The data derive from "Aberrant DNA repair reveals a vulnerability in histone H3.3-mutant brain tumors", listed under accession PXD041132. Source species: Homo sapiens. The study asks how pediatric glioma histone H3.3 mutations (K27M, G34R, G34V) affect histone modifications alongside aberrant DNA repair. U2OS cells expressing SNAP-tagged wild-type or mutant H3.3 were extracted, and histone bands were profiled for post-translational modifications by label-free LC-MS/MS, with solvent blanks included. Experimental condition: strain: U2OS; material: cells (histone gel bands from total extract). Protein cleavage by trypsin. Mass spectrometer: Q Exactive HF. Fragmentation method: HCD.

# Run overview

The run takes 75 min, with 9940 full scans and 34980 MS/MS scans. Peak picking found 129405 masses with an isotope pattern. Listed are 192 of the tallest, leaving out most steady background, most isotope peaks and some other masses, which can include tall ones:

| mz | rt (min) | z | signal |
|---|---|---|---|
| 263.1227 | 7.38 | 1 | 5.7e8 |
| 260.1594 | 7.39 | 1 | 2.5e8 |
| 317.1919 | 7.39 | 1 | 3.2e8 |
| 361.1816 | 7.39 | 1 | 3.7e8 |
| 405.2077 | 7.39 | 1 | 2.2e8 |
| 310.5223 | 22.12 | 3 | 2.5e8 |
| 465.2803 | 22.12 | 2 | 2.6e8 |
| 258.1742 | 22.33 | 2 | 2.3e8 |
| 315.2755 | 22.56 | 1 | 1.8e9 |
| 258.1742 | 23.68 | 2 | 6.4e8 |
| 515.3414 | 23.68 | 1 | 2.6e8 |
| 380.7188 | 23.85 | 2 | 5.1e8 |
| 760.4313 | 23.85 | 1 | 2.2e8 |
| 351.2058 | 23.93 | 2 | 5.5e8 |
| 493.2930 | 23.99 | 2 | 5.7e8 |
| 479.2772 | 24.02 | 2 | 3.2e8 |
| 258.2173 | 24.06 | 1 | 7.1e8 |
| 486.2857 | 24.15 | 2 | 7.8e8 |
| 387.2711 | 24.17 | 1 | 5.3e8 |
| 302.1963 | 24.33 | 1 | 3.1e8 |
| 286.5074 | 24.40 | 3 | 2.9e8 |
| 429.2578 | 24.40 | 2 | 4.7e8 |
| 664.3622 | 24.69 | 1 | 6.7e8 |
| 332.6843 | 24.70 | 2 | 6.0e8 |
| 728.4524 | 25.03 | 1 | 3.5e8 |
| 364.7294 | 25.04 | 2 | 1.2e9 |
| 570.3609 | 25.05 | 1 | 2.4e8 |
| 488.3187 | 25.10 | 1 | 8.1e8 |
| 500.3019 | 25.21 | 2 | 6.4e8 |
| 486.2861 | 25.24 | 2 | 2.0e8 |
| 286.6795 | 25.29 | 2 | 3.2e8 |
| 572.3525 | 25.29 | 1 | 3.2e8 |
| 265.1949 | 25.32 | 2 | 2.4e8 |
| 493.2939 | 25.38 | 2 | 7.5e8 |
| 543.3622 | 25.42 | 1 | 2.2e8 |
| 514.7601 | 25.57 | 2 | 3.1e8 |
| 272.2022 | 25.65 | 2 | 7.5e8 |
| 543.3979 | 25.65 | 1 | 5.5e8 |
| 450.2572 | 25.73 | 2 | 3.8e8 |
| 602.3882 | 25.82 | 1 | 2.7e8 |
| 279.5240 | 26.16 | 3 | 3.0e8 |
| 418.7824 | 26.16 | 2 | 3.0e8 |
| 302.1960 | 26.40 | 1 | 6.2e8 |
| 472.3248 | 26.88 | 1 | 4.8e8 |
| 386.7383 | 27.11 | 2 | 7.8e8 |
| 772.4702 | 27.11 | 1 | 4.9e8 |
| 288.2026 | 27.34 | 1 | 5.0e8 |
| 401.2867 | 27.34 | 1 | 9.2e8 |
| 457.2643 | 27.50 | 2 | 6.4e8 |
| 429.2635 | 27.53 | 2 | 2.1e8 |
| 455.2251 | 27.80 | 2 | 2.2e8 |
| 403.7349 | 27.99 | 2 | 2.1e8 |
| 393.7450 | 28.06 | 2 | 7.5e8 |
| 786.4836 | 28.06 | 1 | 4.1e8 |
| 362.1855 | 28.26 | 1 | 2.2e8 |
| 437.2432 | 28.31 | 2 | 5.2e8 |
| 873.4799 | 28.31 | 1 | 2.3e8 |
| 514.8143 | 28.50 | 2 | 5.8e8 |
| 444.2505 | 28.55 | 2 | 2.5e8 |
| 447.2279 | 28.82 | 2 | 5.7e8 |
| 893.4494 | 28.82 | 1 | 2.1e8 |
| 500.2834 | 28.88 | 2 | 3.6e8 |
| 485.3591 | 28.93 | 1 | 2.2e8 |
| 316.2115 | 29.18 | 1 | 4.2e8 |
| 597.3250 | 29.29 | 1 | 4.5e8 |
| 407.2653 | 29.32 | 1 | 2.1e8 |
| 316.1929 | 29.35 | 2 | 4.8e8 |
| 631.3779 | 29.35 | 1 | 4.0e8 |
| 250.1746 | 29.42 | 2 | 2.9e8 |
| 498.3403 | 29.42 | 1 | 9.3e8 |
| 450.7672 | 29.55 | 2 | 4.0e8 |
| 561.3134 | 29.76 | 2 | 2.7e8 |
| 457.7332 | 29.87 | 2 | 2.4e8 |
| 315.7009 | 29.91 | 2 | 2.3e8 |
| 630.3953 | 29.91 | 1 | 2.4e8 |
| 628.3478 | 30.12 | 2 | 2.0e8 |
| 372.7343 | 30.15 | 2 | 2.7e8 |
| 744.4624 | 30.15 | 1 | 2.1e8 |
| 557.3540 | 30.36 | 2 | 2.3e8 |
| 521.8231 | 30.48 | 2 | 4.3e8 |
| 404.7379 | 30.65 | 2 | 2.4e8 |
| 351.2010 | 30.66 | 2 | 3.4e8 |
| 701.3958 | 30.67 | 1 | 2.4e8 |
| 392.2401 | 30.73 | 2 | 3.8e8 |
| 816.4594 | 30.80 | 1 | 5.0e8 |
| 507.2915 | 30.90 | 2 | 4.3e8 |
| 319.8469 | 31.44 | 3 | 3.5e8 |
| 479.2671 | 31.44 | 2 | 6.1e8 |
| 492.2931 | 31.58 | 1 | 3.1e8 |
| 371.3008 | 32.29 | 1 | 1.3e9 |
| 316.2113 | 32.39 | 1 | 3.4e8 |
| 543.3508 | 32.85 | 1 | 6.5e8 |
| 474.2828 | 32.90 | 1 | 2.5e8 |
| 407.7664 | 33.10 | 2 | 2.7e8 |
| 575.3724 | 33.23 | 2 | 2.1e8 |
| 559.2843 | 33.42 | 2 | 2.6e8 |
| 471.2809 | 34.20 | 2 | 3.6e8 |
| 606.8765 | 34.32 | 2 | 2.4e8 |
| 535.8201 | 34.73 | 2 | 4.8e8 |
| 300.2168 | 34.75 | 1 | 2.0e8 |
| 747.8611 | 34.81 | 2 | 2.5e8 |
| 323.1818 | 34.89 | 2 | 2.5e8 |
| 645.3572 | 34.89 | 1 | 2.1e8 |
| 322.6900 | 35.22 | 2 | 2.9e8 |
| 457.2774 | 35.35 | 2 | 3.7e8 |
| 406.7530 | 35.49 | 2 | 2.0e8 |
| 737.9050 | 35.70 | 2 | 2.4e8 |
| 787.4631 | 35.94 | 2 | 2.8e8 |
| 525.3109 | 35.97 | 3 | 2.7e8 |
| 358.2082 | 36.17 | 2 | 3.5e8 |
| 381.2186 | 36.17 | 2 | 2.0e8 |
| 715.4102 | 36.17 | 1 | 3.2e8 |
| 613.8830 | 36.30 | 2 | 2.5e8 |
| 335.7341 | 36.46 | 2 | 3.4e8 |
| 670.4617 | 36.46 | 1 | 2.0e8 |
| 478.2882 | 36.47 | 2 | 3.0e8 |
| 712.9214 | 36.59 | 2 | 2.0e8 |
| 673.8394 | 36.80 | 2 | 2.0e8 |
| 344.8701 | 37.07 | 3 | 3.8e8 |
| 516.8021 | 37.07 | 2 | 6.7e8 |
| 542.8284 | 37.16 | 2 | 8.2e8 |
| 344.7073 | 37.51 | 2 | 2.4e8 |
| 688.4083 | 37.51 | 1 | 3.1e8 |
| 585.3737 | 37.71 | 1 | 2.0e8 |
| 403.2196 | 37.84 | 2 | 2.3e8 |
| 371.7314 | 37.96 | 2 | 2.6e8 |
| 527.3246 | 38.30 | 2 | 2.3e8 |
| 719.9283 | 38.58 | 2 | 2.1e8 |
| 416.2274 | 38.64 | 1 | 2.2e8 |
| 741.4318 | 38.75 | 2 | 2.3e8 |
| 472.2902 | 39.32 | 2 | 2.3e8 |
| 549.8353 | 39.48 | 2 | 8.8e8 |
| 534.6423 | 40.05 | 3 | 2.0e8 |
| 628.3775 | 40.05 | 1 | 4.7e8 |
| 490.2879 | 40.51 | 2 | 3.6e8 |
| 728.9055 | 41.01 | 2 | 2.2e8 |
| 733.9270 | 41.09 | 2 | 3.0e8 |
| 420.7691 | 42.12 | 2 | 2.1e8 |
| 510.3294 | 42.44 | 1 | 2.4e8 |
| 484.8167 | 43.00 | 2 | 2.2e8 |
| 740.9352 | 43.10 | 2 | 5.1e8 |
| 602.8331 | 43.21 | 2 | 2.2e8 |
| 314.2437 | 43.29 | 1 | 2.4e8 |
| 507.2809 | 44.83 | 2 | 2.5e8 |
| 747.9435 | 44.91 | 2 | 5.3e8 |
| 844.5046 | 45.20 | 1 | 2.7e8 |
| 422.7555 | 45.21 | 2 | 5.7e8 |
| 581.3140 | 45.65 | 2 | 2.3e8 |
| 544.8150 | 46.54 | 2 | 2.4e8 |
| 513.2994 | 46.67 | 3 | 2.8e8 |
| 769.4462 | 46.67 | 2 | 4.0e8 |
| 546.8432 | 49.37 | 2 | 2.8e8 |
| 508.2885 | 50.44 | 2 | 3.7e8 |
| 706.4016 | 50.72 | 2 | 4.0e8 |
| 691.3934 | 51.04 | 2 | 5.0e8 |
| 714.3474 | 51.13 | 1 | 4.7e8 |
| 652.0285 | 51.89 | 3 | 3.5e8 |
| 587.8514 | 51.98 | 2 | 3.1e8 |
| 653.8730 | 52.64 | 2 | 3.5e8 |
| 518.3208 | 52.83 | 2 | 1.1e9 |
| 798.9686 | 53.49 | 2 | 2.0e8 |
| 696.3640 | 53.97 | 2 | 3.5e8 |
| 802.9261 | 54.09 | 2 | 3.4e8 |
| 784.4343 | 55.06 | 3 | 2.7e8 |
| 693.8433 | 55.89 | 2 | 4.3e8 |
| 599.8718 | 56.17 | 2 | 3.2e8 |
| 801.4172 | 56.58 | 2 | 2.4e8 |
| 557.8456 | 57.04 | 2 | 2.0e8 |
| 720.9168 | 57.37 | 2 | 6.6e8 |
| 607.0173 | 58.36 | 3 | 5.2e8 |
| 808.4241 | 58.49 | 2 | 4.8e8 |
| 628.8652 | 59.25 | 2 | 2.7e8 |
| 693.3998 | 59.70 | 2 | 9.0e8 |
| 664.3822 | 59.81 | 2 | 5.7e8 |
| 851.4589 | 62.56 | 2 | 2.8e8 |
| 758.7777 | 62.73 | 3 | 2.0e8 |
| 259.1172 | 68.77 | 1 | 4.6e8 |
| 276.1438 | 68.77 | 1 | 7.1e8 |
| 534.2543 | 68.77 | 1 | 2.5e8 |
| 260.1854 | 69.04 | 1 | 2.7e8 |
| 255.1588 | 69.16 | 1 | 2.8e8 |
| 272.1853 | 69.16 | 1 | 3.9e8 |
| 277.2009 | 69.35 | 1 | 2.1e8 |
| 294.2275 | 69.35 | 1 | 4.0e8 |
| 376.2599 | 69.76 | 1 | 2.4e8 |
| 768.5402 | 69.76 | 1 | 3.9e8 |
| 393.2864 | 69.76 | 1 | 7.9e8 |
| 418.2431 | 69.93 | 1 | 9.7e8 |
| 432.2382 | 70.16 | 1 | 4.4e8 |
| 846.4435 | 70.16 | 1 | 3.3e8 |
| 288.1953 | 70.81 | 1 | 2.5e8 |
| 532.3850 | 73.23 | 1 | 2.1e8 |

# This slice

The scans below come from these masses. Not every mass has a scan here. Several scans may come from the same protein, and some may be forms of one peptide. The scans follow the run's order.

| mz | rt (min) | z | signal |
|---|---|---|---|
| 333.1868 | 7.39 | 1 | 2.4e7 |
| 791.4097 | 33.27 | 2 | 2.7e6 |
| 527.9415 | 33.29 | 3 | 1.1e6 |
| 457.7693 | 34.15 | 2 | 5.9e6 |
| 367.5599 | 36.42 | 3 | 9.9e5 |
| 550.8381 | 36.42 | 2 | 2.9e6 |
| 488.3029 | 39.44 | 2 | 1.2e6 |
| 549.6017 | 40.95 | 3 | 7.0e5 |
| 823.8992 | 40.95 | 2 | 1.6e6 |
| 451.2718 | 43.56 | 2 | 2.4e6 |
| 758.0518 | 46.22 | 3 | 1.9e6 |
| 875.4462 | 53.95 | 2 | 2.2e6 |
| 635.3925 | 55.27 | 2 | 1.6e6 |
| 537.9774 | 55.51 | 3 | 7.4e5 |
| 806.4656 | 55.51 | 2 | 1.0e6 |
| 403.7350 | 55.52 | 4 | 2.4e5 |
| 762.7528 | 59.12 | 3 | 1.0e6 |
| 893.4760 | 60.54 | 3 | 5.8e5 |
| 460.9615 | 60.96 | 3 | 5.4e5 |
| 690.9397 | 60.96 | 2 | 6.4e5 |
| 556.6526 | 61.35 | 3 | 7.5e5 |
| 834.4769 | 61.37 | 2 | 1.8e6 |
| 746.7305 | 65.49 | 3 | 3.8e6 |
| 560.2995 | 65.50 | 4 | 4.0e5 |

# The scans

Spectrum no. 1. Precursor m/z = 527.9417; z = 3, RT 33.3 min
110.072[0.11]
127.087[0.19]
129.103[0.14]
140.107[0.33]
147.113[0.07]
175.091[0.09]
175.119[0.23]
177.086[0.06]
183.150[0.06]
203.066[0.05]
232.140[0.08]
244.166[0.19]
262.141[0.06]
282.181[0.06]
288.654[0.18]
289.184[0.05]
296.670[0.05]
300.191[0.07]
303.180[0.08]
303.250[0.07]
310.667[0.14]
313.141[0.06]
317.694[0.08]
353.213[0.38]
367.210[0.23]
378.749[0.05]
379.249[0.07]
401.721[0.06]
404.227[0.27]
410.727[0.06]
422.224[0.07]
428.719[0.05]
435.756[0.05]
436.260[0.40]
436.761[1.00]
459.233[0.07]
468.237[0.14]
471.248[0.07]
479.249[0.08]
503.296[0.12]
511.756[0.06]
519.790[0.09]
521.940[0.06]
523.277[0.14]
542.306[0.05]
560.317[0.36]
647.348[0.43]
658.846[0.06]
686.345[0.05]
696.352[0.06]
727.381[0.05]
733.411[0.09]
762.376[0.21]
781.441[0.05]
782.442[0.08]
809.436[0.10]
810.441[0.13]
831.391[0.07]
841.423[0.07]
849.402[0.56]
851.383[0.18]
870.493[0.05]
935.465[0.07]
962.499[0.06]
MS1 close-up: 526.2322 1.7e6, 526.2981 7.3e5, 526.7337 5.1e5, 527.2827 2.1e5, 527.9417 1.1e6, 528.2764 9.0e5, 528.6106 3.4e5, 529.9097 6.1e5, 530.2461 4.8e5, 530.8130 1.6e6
Leading candidate: AGHRTPLSDSGVTQR
Confidence: 0.99
From: tRNA N6-adenosine threonylcarbamoyltransferase (OSGEP, Q9NPF4)
Marked peaks:
110.07 immonium H
175.12 y1
203.07 internal SD
262.14 b5^2
303.18 y2
310.67 b6^2
367.21 b7^2
401.72 b8-H2O^2
404.23 y3
410.73 b8^2
422.22 b4
459.23 b9-H2O^2
468.24 b9^2
503.30 y4
511.76 b10^2
521.94 prec-H2O^3
523.28 b5
542.31 y5-H2O
560.32 y5
647.35 y6
658.85 y12^2
727.38 y13^2
733.41 b7
762.38 y7
831.39 y8-H2O
849.40 y8
935.47 b9
962.50 y9

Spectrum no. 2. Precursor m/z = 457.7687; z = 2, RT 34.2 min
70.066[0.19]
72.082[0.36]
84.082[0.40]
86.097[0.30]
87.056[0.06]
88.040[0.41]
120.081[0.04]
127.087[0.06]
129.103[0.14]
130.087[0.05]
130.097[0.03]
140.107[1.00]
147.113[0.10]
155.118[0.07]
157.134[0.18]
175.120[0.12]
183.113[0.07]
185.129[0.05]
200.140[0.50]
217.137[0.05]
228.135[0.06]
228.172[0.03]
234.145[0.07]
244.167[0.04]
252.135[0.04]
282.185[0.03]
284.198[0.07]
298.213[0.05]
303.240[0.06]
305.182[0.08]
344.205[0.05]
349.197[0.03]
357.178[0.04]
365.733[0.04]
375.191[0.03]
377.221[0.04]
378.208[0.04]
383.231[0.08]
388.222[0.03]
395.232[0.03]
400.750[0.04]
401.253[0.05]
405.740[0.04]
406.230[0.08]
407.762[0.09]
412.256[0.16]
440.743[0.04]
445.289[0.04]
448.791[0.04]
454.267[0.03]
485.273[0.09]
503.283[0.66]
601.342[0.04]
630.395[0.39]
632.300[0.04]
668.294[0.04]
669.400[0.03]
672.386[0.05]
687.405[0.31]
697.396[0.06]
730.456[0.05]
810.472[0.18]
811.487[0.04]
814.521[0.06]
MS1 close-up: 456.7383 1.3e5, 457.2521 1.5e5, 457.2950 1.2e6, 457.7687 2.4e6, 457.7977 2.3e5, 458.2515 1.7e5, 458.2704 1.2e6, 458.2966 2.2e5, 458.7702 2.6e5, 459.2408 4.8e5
Leading candidate: NLK[Propionyl]PTASK
Confidence: 0.90
From: PDZ and LIM domain protein 4 (PDLIM4, P50479)
Marked peaks:
70.07 immonium P
84.08 immonium K-NH3
86.10 immonium L/I
87.06 a1
129.10 y1-H2O
130.09 y1-NH3
147.11 y1
200.14 a2
228.14 b2
234.15 y2
305.18 y3
344.21 y6^2
357.18 internal PTAS
383.23 internal K[Propionyl]PT
388.22 y4-H2O
395.23 b3-NH3
400.75 y7^2
406.23 y4
412.26 b3
454.27 internal K[Propionyl]PTA
485.27 y5-H2O
503.28 y5
669.40 y6-H2O
687.41 y6

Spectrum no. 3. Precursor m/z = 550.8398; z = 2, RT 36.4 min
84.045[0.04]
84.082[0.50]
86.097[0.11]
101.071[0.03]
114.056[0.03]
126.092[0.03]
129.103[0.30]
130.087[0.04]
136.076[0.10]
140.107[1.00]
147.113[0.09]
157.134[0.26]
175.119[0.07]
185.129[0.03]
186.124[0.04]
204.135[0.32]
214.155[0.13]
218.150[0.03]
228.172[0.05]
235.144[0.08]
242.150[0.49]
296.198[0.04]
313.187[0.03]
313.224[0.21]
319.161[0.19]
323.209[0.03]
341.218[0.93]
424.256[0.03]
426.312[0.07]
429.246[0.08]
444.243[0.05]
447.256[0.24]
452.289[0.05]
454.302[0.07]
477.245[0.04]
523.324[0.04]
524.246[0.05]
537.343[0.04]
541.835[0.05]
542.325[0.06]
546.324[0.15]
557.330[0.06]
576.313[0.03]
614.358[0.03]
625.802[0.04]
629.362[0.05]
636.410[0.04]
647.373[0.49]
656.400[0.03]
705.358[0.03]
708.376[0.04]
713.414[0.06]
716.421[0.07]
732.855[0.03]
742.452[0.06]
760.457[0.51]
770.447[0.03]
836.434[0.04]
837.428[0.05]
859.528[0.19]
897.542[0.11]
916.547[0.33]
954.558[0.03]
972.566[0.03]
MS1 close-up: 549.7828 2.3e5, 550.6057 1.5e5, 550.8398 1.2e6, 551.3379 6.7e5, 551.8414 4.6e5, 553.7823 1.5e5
Leading candidate: K[Propionyl]GVITVKDGK
Confidence: 0.90
From: 60 kDa heat shock protein, mitochondrial (HSPD1, P10809)
Marked peaks:
84.08 immonium K-NH3
86.10 immonium L/I
129.10 y1-H2O
130.09 y1-NH3
147.11 y1
157.13 a1
186.12 y2-H2O
204.14 y2
214.16 a2
228.17 internal VK
242.15 b2
313.22 a3
319.16 y3
323.21 b3-H2O
341.22 b3
429.25 y4-H2O
444.24 internal TVKD
447.26 y4
454.30 b4
537.34 b5-H2O
541.84 prec-H2O^2
542.33 prec-NH3^2
546.32 y5
629.36 y6-H2O
636.41 b6-H2O
647.37 y6
742.45 y7-H2O
760.46 y7
859.53 y8
897.54 b8
916.55 y9
954.56 b9

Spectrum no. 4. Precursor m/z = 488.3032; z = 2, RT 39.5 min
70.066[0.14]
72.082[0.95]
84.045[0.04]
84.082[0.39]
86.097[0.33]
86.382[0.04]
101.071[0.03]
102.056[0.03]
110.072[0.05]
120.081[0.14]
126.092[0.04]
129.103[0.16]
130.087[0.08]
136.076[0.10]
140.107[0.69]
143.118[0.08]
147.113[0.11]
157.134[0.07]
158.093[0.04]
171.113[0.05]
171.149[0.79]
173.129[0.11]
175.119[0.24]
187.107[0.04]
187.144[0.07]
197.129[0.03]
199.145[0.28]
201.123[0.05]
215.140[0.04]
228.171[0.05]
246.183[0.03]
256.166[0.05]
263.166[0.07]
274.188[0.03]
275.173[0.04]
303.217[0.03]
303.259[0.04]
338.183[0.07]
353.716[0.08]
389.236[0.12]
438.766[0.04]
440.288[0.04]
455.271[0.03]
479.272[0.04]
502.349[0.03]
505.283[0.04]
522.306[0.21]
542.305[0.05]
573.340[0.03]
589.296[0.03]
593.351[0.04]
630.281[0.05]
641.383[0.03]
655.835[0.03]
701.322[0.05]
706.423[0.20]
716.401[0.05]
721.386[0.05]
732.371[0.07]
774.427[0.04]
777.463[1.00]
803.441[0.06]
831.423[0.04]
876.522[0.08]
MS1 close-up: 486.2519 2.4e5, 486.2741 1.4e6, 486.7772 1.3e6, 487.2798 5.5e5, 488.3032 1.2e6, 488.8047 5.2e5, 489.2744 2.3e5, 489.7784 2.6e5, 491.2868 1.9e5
Leading candidate: VVAK[Propionyl]K[Propionyl]YR
Confidence: 0.90
From: Chloride intracellular channel protein 4 (CLIC4, Q9Y696)
Marked peaks:
72.08 immonium V
136.08 immonium Y
143.12 internal VA-CO
158.09 y1-NH3
171.11 internal VA
171.15 a2
175.12 y1
199.15 b2
228.17 internal AK[Propionyl]-CO
256.17 internal AK[Propionyl]
338.18 y2
353.72 y4^2
389.24 y5^2
438.77 y6^2
440.29 internal AK[Propionyl]K[Propionyl]
505.28 y3-NH3
522.31 y3
706.42 y4
777.46 y5
876.52 y6

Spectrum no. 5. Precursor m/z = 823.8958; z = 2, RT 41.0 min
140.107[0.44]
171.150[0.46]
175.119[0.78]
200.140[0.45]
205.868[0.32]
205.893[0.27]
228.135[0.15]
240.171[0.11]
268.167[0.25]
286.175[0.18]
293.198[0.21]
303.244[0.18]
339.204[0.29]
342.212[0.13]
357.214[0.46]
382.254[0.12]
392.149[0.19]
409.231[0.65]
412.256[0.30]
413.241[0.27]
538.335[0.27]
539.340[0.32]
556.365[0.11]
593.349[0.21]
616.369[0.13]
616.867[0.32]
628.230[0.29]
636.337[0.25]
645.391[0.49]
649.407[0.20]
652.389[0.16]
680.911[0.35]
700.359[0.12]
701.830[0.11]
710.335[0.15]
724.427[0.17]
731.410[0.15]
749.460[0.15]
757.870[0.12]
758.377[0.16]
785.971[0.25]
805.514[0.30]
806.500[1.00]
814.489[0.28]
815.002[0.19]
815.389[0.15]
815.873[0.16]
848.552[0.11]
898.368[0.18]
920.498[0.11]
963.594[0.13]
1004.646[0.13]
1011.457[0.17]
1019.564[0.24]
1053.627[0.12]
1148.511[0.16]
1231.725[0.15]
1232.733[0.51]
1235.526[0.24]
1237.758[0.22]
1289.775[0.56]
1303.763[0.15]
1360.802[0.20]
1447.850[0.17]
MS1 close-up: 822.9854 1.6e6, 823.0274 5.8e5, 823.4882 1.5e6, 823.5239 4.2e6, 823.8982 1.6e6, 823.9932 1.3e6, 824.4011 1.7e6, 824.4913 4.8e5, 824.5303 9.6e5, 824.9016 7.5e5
Leading candidate: NIK[Propionyl]SHLGNVHDQDN
Confidence: 0.90
From: PEST proteolytic signal-containing nuclear protein (PCNP, Q8WW12)
Marked peaks:
200.14 a2
228.14 b2
412.26 b3
628.23 y5
700.36 b12^2
701.83 y12-NH3^2
710.34 y12^2
757.87 b13^2
758.38 b13^2+i
815.39 prec-NH3^2
898.37 y8
920.50 b8
1011.46 y9
1019.56 b9
1148.51 y10

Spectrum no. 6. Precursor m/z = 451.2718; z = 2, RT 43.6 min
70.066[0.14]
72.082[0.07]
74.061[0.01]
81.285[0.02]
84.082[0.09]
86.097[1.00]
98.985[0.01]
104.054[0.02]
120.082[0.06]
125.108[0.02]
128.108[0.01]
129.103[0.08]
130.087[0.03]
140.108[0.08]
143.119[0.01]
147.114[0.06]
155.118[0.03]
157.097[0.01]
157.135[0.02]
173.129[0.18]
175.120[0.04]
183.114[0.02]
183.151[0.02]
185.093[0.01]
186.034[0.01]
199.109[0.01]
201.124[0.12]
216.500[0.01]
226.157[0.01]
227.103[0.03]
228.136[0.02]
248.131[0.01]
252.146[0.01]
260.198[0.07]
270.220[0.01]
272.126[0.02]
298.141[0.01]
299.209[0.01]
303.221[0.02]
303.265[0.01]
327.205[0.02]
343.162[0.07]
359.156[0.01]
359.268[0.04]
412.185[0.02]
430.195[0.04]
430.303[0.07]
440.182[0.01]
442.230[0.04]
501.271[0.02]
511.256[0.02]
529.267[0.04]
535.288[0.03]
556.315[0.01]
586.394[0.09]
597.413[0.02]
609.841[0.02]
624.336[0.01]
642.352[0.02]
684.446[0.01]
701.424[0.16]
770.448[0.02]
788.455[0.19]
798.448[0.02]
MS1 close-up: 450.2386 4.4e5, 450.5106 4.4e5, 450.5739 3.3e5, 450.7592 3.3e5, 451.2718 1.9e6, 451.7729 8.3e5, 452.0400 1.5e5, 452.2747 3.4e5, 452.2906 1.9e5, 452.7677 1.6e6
Leading candidate: LSDGVAVLK
Confidence: 0.99
From: 60 kDa heat shock protein, mitochondrial (HSPD1, P10809)
Marked peaks:
72.08 immonium V
84.08 immonium K-NH3
86.10 immonium L/I
129.10 y1-H2O
130.09 y1-NH3
147.11 y1
157.10 internal GV
173.13 a2
183.11 b2-H2O
201.12 b2
228.14 internal GVA
260.20 y2
272.13 internal DGV
298.14 b3-H2O
327.21 internal GVAV
343.16 internal DGVA
359.16 internal SDGV
359.27 y3
430.30 y4
586.39 y6
624.34 b7-H2O
642.35 b7
701.42 y7
770.45 y8-H2O
788.46 y8

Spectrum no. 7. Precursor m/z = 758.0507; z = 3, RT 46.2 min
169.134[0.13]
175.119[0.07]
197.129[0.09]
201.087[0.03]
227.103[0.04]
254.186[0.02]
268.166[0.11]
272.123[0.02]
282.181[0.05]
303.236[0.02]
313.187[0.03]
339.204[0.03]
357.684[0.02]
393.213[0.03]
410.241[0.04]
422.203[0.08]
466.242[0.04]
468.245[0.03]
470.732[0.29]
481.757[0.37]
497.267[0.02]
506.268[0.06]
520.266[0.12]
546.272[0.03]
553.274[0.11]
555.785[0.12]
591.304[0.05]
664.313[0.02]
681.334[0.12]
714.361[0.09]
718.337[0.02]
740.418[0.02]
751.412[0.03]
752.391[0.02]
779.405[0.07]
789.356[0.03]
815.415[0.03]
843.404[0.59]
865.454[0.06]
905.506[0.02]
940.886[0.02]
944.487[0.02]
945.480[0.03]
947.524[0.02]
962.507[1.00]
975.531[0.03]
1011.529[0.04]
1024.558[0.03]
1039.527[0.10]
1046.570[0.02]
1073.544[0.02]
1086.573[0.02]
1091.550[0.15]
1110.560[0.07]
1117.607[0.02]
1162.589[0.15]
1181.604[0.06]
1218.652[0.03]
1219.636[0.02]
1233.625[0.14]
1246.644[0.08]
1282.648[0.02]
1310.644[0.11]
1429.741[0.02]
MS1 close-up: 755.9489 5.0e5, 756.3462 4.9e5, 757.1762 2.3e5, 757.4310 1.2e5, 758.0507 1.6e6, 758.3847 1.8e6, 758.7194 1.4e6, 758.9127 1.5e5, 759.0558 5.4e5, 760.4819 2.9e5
Leading candidate: M[Oxidation]LREPAEPVAAEPK[Propionyl]QSGSFR
Confidence: 0.90
From: PDZ and LIM domain protein 4 (PDLIM4, P50479)
Marked peaks:
175.12 y1
197.13 b2-CH4SO
201.09 internal AE
227.10 internal EP
254.19 internal PK[Propionyl]-CO
268.17 internal PVA
272.12 internal AAE
282.18 internal PK[Propionyl]
313.19 internal K[Propionyl]Q
339.20 internal PVAA
357.68 b6^2
410.24 internal PK[Propionyl]Q
422.20 b7^2
466.24 y4
468.25 internal PVAAE
470.73 b8^2
481.76 y8^2
520.27 b9^2
546.27 b4
553.27 y5
555.79 b10^2
591.30 b11^2
664.31 y6-NH3
681.33 y6
714.36 b6
779.41 b7-CH4SO
815.42 y15^2
843.40 b7
865.45 y7
944.49 y8-H2O
945.48 y8-NH3
962.51 y8
975.53 b9-CH4SO
1011.53 a9
1039.53 b9
1046.57 b10-CH4SO
1073.54 y9-H2O
1091.55 y9
1110.56 b10
1117.61 b11-CH4SO
1162.59 y10
1181.60 b11
1233.63 y11
1246.64 b12-CH4SO
1282.65 a12
1310.64 b12
1429.74 y13

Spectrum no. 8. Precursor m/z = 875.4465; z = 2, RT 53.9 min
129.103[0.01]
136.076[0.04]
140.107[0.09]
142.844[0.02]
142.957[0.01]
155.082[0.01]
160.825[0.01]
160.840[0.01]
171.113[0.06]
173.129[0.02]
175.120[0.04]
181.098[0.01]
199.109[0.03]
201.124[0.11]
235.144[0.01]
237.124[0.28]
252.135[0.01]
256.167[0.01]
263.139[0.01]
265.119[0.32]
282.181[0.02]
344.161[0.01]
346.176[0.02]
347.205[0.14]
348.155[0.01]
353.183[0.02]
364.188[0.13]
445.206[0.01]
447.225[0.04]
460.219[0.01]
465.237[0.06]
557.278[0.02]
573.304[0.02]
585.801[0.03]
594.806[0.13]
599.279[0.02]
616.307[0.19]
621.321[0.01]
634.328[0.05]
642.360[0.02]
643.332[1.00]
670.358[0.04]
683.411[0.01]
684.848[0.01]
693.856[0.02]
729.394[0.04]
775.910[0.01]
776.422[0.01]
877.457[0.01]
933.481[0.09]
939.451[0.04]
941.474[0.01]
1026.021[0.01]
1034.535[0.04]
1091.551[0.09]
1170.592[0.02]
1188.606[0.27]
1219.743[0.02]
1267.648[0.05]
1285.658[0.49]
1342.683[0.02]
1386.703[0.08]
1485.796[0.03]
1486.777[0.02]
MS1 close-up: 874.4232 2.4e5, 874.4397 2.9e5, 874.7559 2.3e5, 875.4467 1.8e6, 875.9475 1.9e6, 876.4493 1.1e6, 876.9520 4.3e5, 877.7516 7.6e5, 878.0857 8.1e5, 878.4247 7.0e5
Leading candidate: TYVTPPGTGFLPGDTAR
Confidence: 0.99
From: tRNA N6-adenosine threonylcarbamoyltransferase (OSGEP, Q9NPF4)
Marked peaks:
136.08 immonium Y
155.08 internal PG
171.11 internal TP-CO
173.13 internal VT-CO
175.12 y1
181.10 internal TP-H2O
199.11 internal TP
201.12 internal VT
235.14 internal YV-CO
237.12 a2
252.14 internal PPG
263.14 internal YV
265.12 b2
346.18 b3-H2O
347.21 y3
353.18 internal TPPG
364.19 b3
445.21 y4-NH3
447.23 b4-H2O
460.22 internal PGTGF
465.24 b4
573.30 internal PGTGFL
585.80 y12-H2O^2
594.81 y12^2
599.28 y6-NH3
616.31 y6
634.33 y13-H2O^2
643.33 y13^2
684.85 y14-H2O^2
693.86 y14^2
729.39 y7
933.48 y9
1034.54 y10
1091.55 y11
1170.59 y12-H2O
1188.61 y12
1267.65 y13-H2O
1285.66 y13
1386.70 y14

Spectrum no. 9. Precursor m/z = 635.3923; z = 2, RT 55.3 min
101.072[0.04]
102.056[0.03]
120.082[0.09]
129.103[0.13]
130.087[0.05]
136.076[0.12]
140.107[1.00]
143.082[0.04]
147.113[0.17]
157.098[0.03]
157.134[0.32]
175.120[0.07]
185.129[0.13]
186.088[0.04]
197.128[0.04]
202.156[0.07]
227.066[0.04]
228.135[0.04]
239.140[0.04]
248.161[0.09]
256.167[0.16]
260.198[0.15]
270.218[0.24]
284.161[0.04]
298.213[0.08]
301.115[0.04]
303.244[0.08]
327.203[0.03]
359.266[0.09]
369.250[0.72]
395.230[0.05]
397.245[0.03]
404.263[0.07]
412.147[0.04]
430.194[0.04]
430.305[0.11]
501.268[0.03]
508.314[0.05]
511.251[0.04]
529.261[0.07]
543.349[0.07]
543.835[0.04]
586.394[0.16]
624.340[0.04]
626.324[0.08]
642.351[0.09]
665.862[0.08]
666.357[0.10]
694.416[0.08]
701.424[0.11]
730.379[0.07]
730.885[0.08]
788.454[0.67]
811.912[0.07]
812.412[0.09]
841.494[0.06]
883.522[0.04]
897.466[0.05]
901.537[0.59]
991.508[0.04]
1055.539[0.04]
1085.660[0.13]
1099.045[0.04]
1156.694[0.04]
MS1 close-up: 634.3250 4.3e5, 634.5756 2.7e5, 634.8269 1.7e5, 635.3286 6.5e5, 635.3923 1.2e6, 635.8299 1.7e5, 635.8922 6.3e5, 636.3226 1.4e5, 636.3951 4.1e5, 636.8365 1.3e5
Relative to scan 6, the neutral mass is about 368.24 Da heavier. The peaks in common include scan 6's y1, y2, y3, y4, y6, y7 and y8.
Leading candidate: LAK[Propionyl]LSDGVAVLK
Confidence: 0.90
From: 60 kDa heat shock protein, mitochondrial (HSPD1, P10809)
Marked peaks:
129.10 y1-H2O
130.09 y1-NH3
147.11 y1
157.10 internal GV
157.13 a2
185.13 b2
228.14 internal GVA
256.17 internal AK[Propionyl]
260.20 y2
270.22 internal K[Propionyl]L-CO
298.21 internal K[Propionyl]L
327.20 internal GVAV
359.27 y3
369.25 b3
430.31 y4
586.39 y6
701.42 y7
788.45 y8
883.52 y9-H2O
901.54 y9
1085.66 y10
1156.69 y11

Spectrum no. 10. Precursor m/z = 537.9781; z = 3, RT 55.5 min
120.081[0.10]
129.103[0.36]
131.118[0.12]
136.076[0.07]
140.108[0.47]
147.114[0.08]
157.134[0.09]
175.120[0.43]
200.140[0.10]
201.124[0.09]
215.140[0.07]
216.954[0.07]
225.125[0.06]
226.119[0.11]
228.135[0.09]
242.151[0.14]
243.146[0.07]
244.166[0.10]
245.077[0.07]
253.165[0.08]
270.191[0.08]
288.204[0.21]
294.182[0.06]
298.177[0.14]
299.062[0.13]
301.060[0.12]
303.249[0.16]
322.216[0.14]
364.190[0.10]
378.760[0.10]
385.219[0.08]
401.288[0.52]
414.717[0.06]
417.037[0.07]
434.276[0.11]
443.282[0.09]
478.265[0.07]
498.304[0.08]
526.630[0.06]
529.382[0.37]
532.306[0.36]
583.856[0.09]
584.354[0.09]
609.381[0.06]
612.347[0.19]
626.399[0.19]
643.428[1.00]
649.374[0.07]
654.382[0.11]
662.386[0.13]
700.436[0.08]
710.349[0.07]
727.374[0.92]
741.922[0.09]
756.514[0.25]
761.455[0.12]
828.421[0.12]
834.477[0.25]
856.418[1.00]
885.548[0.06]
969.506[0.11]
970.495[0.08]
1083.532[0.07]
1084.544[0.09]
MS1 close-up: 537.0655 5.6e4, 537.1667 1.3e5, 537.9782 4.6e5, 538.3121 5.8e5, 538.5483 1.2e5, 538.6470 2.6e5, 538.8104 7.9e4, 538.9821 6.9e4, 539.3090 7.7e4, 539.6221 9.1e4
Leading candidate: IRDLNDEINKLLR
Confidence: 0.99
From: Pre-mRNA-splicing factor ISY1 homolog (ISY1, Q9ULR0)
Marked peaks:
175.12 y1
200.14 internal LN-CO
228.14 internal LN
243.15 internal NK
245.08 internal DE
253.17 b2-NH3
270.19 b2
288.20 y2
322.22 y5^2
364.19 b6^2
378.76 y6^2
385.22 b3
401.29 y3
434.28 y7-H2O^2
443.28 y7^2
498.30 b4
529.38 y4
532.31 prec-NH3^3
584.35 a5
612.35 b5
626.40 y5-NH3
643.43 y5
710.35 b6-NH3
727.37 b6
756.51 y6
828.42 a7
856.42 b7
885.55 y7
969.51 b8
1083.53 b9

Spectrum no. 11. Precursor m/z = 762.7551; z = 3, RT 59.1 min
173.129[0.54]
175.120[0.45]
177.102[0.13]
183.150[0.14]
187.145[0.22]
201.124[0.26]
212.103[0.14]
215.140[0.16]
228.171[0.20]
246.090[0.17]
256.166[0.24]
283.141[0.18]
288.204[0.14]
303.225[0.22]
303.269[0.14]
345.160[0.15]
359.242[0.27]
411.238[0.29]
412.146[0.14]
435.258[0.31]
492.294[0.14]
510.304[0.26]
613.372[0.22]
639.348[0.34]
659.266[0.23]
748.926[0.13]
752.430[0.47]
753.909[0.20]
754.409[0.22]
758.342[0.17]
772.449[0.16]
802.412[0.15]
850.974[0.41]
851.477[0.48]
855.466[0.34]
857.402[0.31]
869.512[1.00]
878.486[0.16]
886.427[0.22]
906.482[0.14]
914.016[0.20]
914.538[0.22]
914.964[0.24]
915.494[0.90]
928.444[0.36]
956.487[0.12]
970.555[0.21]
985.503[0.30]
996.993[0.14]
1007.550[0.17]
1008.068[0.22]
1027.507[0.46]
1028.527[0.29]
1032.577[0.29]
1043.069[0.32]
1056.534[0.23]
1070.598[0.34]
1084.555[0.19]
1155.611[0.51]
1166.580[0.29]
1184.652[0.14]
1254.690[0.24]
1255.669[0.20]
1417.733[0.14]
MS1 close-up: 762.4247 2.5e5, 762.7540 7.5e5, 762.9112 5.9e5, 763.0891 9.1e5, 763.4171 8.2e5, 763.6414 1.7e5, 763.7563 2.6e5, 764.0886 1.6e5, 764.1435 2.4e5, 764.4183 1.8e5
Leading candidate: VKPPEGYDVVAVYPNAKVELV
Confidence: 0.90
From: PDZ and LIM domain protein 4 (PDLIM4, P50479)
Marked peaks:
228.17 b2
283.14 internal PNA
411.24 internal PNAK
435.26 y8^2
510.30 internal PNAKV
639.35 internal PNAKVE
659.27 internal PPEGYD
772.45 y7
869.51 y8
886.43 b8
985.50 b9
1028.53 b19^2
1032.58 y9
1084.56 b10
1155.61 b11
1184.65 y11-H2O
1254.69 b12
1417.73 b13

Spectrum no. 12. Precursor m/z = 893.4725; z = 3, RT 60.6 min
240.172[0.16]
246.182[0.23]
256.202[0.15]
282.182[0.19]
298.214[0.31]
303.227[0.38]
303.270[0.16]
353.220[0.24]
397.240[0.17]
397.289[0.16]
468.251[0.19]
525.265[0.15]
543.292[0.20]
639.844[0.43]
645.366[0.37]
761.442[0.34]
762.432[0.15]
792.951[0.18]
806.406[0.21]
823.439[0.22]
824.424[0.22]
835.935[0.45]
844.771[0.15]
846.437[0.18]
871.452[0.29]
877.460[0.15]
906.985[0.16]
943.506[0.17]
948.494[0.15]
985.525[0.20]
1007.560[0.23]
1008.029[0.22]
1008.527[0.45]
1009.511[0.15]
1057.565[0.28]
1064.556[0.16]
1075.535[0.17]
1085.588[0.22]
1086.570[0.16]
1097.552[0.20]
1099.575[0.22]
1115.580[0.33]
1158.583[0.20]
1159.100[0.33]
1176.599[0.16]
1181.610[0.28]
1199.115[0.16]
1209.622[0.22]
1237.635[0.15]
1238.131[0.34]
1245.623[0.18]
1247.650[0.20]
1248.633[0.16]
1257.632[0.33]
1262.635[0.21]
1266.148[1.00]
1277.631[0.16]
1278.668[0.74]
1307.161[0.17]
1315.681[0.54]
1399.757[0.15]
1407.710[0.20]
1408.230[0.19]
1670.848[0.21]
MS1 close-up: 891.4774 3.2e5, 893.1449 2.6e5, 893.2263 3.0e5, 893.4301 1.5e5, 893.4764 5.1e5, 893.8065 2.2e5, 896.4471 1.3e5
Leading candidate: K[Propionyl]PADLQNLAPGTHPPFITFNSEVK picked at isotope +1
Confidence: 0.40
From: Chloride intracellular channel protein 4 (CLIC4, Q9Y696), if the peptide is right
Marked peaks:
246.18 y2
282.18 b2
353.22 b3
468.25 b4
639.84 y11^2
806.41 b7-NH3
823.44 b7
824.42 y7
835.94 y15^2
871.45 y16^2
1007.56 b9
1099.58 b20-H2O^2
1181.61 y10
1238.13 y23-H2O^2
1245.62 b12-NH3
1257.63 b23-NH3^2
1266.15 b23^2
1278.67 y11
1399.76 b13
1670.85 y15

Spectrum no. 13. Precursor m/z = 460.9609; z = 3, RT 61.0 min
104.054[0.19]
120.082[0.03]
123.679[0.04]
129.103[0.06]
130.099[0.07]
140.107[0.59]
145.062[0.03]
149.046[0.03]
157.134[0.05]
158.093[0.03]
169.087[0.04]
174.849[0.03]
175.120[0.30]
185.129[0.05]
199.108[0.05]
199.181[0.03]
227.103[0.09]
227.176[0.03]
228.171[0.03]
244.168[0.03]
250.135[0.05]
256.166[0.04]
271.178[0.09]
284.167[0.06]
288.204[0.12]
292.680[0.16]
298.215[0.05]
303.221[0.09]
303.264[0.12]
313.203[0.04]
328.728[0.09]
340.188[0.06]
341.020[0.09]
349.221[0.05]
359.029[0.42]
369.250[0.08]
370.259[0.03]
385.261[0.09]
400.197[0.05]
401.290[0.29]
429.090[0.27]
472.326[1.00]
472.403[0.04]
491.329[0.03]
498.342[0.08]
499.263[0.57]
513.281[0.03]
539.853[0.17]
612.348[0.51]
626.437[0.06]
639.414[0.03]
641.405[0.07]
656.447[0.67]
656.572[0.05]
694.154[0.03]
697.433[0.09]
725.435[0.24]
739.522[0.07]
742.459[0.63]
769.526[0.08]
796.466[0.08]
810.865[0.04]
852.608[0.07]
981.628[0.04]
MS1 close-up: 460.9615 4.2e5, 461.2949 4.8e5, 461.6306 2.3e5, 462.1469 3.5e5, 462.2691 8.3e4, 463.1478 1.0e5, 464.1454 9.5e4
Leading candidate: VGRADILK[Propionyl]ALIR
Confidence: 0.90
From: Ankyrin repeat and SOCS box protein 1 (ASB1, Q9Y576)
Marked peaks:
129.10 a2
157.13 internal AL-CO
158.09 y1-NH3
175.12 y1
185.13 internal AL
199.18 internal IL-CO
227.18 internal IL
228.17 internal K[Propionyl]A-CO
250.14 b5^2
256.17 internal K[Propionyl]A
271.18 y2-NH3
288.20 y2
298.22 internal LK[Propionyl]
313.20 b3
328.73 y5^2
369.25 internal LK[Propionyl]A
400.20 internal GRAD
401.29 y3
472.33 y4
499.26 b5
612.35 b6
639.41 y5-NH3
641.41 y11^2
656.45 y5
697.43 a7
725.44 b7
769.53 y6

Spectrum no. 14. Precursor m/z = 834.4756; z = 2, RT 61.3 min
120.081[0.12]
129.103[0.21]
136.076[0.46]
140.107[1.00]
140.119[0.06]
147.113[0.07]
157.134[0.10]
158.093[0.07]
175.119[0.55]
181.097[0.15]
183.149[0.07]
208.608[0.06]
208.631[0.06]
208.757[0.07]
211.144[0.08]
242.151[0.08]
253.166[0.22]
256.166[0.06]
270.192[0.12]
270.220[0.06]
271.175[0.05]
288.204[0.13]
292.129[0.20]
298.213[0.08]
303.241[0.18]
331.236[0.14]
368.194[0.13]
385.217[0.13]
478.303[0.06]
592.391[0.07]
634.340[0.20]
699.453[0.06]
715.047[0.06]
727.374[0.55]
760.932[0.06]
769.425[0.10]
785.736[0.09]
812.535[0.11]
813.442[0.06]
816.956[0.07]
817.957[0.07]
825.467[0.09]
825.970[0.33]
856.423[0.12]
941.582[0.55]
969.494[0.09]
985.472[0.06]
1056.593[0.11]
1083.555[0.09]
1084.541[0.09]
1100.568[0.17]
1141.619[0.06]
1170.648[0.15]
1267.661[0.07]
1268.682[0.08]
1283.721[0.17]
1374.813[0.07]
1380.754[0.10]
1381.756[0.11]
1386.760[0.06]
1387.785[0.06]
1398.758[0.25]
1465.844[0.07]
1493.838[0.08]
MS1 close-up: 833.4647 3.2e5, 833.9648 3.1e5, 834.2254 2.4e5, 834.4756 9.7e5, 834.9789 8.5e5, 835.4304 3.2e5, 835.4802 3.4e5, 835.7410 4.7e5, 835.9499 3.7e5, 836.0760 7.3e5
Against scan 10, this peptide measures about 56.02 Da heavier. Shared peaks include that scan's b2, b3, b6, b7, b8, b9, y1 and y2. Moved by the same mass: scan 10's y5 to 699.45, y6 to 812.54, y7 to 941.58.
Leading candidate: IRDLNDEINK[Propionyl]LLR
Confidence: 0.90
From: Pre-mRNA-splicing factor ISY1 homolog (ISY1, Q9ULR0)
Marked peaks:
158.09 y1-NH3
175.12 y1
253.17 b2-NH3
270.19 b2
270.22 internal K[Propionyl]L-CO
271.18 y2-NH3
288.20 y2
298.21 internal K[Propionyl]L
368.19 b3-NH3
385.22 b3
634.34 b10^2
699.45 y5
727.37 b6
769.43 y12-NH3^2
812.54 y6
825.47 prec-H2O^2
825.97 prec-NH3^2
856.42 b7
941.58 y7
969.49 b8
1056.59 y8
1083.56 b9
1170.65 y9
1267.66 b10
1283.72 y10
1380.75 b11
1381.76 y11-NH3
1398.76 y11
1465.84 a12
1493.84 b12

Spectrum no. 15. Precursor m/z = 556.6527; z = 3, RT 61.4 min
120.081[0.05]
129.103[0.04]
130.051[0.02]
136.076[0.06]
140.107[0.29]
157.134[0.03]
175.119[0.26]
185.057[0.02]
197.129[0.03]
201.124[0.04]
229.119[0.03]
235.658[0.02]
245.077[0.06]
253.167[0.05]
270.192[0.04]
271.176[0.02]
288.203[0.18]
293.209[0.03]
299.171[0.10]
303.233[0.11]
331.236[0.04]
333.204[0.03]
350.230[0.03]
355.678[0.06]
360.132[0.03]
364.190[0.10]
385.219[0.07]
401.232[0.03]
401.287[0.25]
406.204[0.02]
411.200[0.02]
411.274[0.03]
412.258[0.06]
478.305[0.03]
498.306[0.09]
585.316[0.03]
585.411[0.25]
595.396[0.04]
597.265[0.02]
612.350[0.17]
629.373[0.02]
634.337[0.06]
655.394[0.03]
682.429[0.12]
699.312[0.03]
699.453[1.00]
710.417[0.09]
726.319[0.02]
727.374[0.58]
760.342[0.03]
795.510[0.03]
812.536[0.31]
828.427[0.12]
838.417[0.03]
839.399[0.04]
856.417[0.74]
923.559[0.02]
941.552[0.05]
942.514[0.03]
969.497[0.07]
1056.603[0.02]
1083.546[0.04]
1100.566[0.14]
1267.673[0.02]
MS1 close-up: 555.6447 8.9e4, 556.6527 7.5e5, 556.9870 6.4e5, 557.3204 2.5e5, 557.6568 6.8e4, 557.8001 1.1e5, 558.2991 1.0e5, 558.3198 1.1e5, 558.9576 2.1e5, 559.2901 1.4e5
Same neutral mass as scan 14, at another charge and at about the same time. The peaks in common include scan 14's b9, b10, b10^2, y1, y2, y5, y6 and y8.
Leading candidate: IRDLNDEINK[Propionyl]LLR
Confidence: 0.90
From: Pre-mRNA-splicing factor ISY1 homolog (ISY1, Q9ULR0)
Marked peaks:
175.12 y1
201.12 internal DL-CO
229.12 internal DL
245.08 internal DE
253.17 b2-NH3
270.19 b2
271.18 y2-NH3
288.20 y2
293.21 y4^2
299.17 internal NK[Propionyl]
350.23 y5^2
355.68 b6-NH3^2
364.19 b6^2
385.22 b3
401.29 y3
412.26 internal INK[Propionyl]
498.31 b4
585.41 y4
612.35 b5
634.34 b10^2
682.43 y5-NH3
699.45 y5
727.37 b6
795.51 y6-NH3
812.54 y6
828.43 a7
839.40 b7-NH3
856.42 b7
969.50 b8
1056.60 y8
1083.55 b9
1267.67 b10

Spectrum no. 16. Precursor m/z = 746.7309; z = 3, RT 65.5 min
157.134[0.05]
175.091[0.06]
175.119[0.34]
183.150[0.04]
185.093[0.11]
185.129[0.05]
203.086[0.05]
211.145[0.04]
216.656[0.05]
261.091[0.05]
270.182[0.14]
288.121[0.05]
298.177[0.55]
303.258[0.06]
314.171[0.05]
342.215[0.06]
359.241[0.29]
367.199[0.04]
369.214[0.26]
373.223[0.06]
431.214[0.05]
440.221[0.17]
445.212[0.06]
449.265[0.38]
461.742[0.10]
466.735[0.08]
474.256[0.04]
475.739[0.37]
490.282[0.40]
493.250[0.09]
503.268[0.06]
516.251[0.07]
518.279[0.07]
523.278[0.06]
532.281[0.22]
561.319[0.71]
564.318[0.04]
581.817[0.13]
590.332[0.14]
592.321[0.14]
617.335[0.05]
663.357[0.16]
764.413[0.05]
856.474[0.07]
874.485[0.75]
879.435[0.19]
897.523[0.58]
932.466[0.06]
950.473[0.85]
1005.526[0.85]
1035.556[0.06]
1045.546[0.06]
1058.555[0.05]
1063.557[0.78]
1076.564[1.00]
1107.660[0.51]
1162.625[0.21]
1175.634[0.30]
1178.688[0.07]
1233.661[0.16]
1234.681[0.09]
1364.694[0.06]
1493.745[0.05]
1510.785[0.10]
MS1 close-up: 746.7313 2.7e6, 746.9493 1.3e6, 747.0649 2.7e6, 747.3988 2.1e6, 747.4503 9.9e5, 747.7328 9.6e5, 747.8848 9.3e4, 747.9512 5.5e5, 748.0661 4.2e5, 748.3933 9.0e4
Leading candidate: GLGHQVATDALVAMEK[Propionyl]AMK[Propionyl]R
Confidence: 0.90
From: RNA-splicing ligase RtcB homolog (RTCB, Q9Y3I0)
Marked peaks:
157.13 internal AL-CO
175.09 internal AM-CO
175.12 y1
185.13 internal AL
203.09 internal AM
261.09 internal ME
288.12 internal ATD
314.17 internal EK[Propionyl]
342.22 y2-NH3
359.24 y2
373.22 y5^2
431.21 b9-H2O^2
440.22 b9^2
445.21 internal MEK[Propionyl]
466.74 b10-H2O^2
475.74 b10^2
490.28 y3
493.25 b5
503.27 y7^2
516.25 internal AMEK[Propionyl]
523.28 b11-H2O^2
532.28 b11^2
561.32 y4
581.82 b12^2
592.32 b6
617.34 b13^2
663.36 b7
764.41 b8
856.47 y6-H2O
874.49 y6
879.44 b9
932.47 b10-H2O
950.47 b10
1005.53 y7
1035.56 a11
1045.55 b11-H2O
1058.56 y8-H2O
1063.56 b11
1076.56 y8
1162.63 b12
1175.63 y9
1233.66 b13
1364.69 b14
1493.75 b15

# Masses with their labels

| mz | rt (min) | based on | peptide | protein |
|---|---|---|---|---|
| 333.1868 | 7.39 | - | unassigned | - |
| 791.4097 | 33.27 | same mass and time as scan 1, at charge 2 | AGHRTPLSDSGVTQR | OSGEP |
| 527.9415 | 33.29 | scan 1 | AGHRTPLSDSGVTQR | OSGEP |
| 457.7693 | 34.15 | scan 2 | NLK[Propionyl]PTASK | PDLIM4 |
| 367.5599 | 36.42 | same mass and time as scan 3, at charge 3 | K[Propionyl]GVITVKDGK | HSPD1 |
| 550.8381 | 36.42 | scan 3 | K[Propionyl]GVITVKDGK | HSPD1 |
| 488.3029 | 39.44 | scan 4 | VVAK[Propionyl]K[Propionyl]YR | CLIC4 |
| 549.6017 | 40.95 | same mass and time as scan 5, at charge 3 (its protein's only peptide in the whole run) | NIK[Propionyl]SHLGNVHDQDN | PCNP (rests on one peptide) |
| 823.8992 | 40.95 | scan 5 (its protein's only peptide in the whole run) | NIK[Propionyl]SHLGNVHDQDN | PCNP (rests on one peptide) |
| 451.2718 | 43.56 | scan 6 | LSDGVAVLK | HSPD1 |
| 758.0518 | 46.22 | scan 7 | M[Oxidation]LREPAEPVAAEPK[Propionyl]QSGSFR | PDLIM4 |
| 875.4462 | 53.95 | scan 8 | TYVTPPGTGFLPGDTAR | OSGEP |
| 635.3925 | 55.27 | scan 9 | LAK[Propionyl]LSDGVAVLK | HSPD1 |
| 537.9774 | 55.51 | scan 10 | IRDLNDEINKLLR | ISY1 |
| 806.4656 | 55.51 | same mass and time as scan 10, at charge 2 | IRDLNDEINKLLR | ISY1 |
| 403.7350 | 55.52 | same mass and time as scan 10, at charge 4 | IRDLNDEINKLLR | ISY1 |
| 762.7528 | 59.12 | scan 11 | VKPPEGYDVVAVYPNAKVELV | PDLIM4 |
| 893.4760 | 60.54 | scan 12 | K[Propionyl]PADLQNLAPGTHPPFITFNSEVK picked at isotope +1 (only a guess) | CLIC4, if the peptide is right |
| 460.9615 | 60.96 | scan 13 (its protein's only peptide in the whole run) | VGRADILK[Propionyl]ALIR | ASB1 (rests on one peptide) |
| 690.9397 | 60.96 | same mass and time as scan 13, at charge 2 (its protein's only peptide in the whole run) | VGRADILK[Propionyl]ALIR | ASB1 (rests on one peptide) |
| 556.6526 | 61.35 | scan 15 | IRDLNDEINK[Propionyl]LLR | ISY1 |
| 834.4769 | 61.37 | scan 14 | IRDLNDEINK[Propionyl]LLR | ISY1 |
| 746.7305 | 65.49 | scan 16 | GLGHQVATDALVAMEK[Propionyl]AMK[Propionyl]R | RTCB |
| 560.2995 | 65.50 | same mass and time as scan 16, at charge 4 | GLGHQVATDALVAMEK[Propionyl]AMK[Propionyl]R | RTCB |

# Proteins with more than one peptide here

- Scans 1 and 8: 2 peptides of tRNA N6-adenosine threonylcarbamoyltransferase (OSGEP, Q9NPF4). These scans cover residues 31-47 and 309-323 of its 335 residues.
- Scans 2, 7 and 11: 3 peptides of PDZ and LIM domain protein 4 (PDLIM4, P50479). These scans cover residues 193-212, 234-241 and 310-330 of its 330 residues.
- Scans 3, 6 and 9: 3 peptides of 60 kDa heat shock protein, mitochondrial (HSPD1, P10809). These scans cover residues 196-205 and 394-405 of its 573 residues.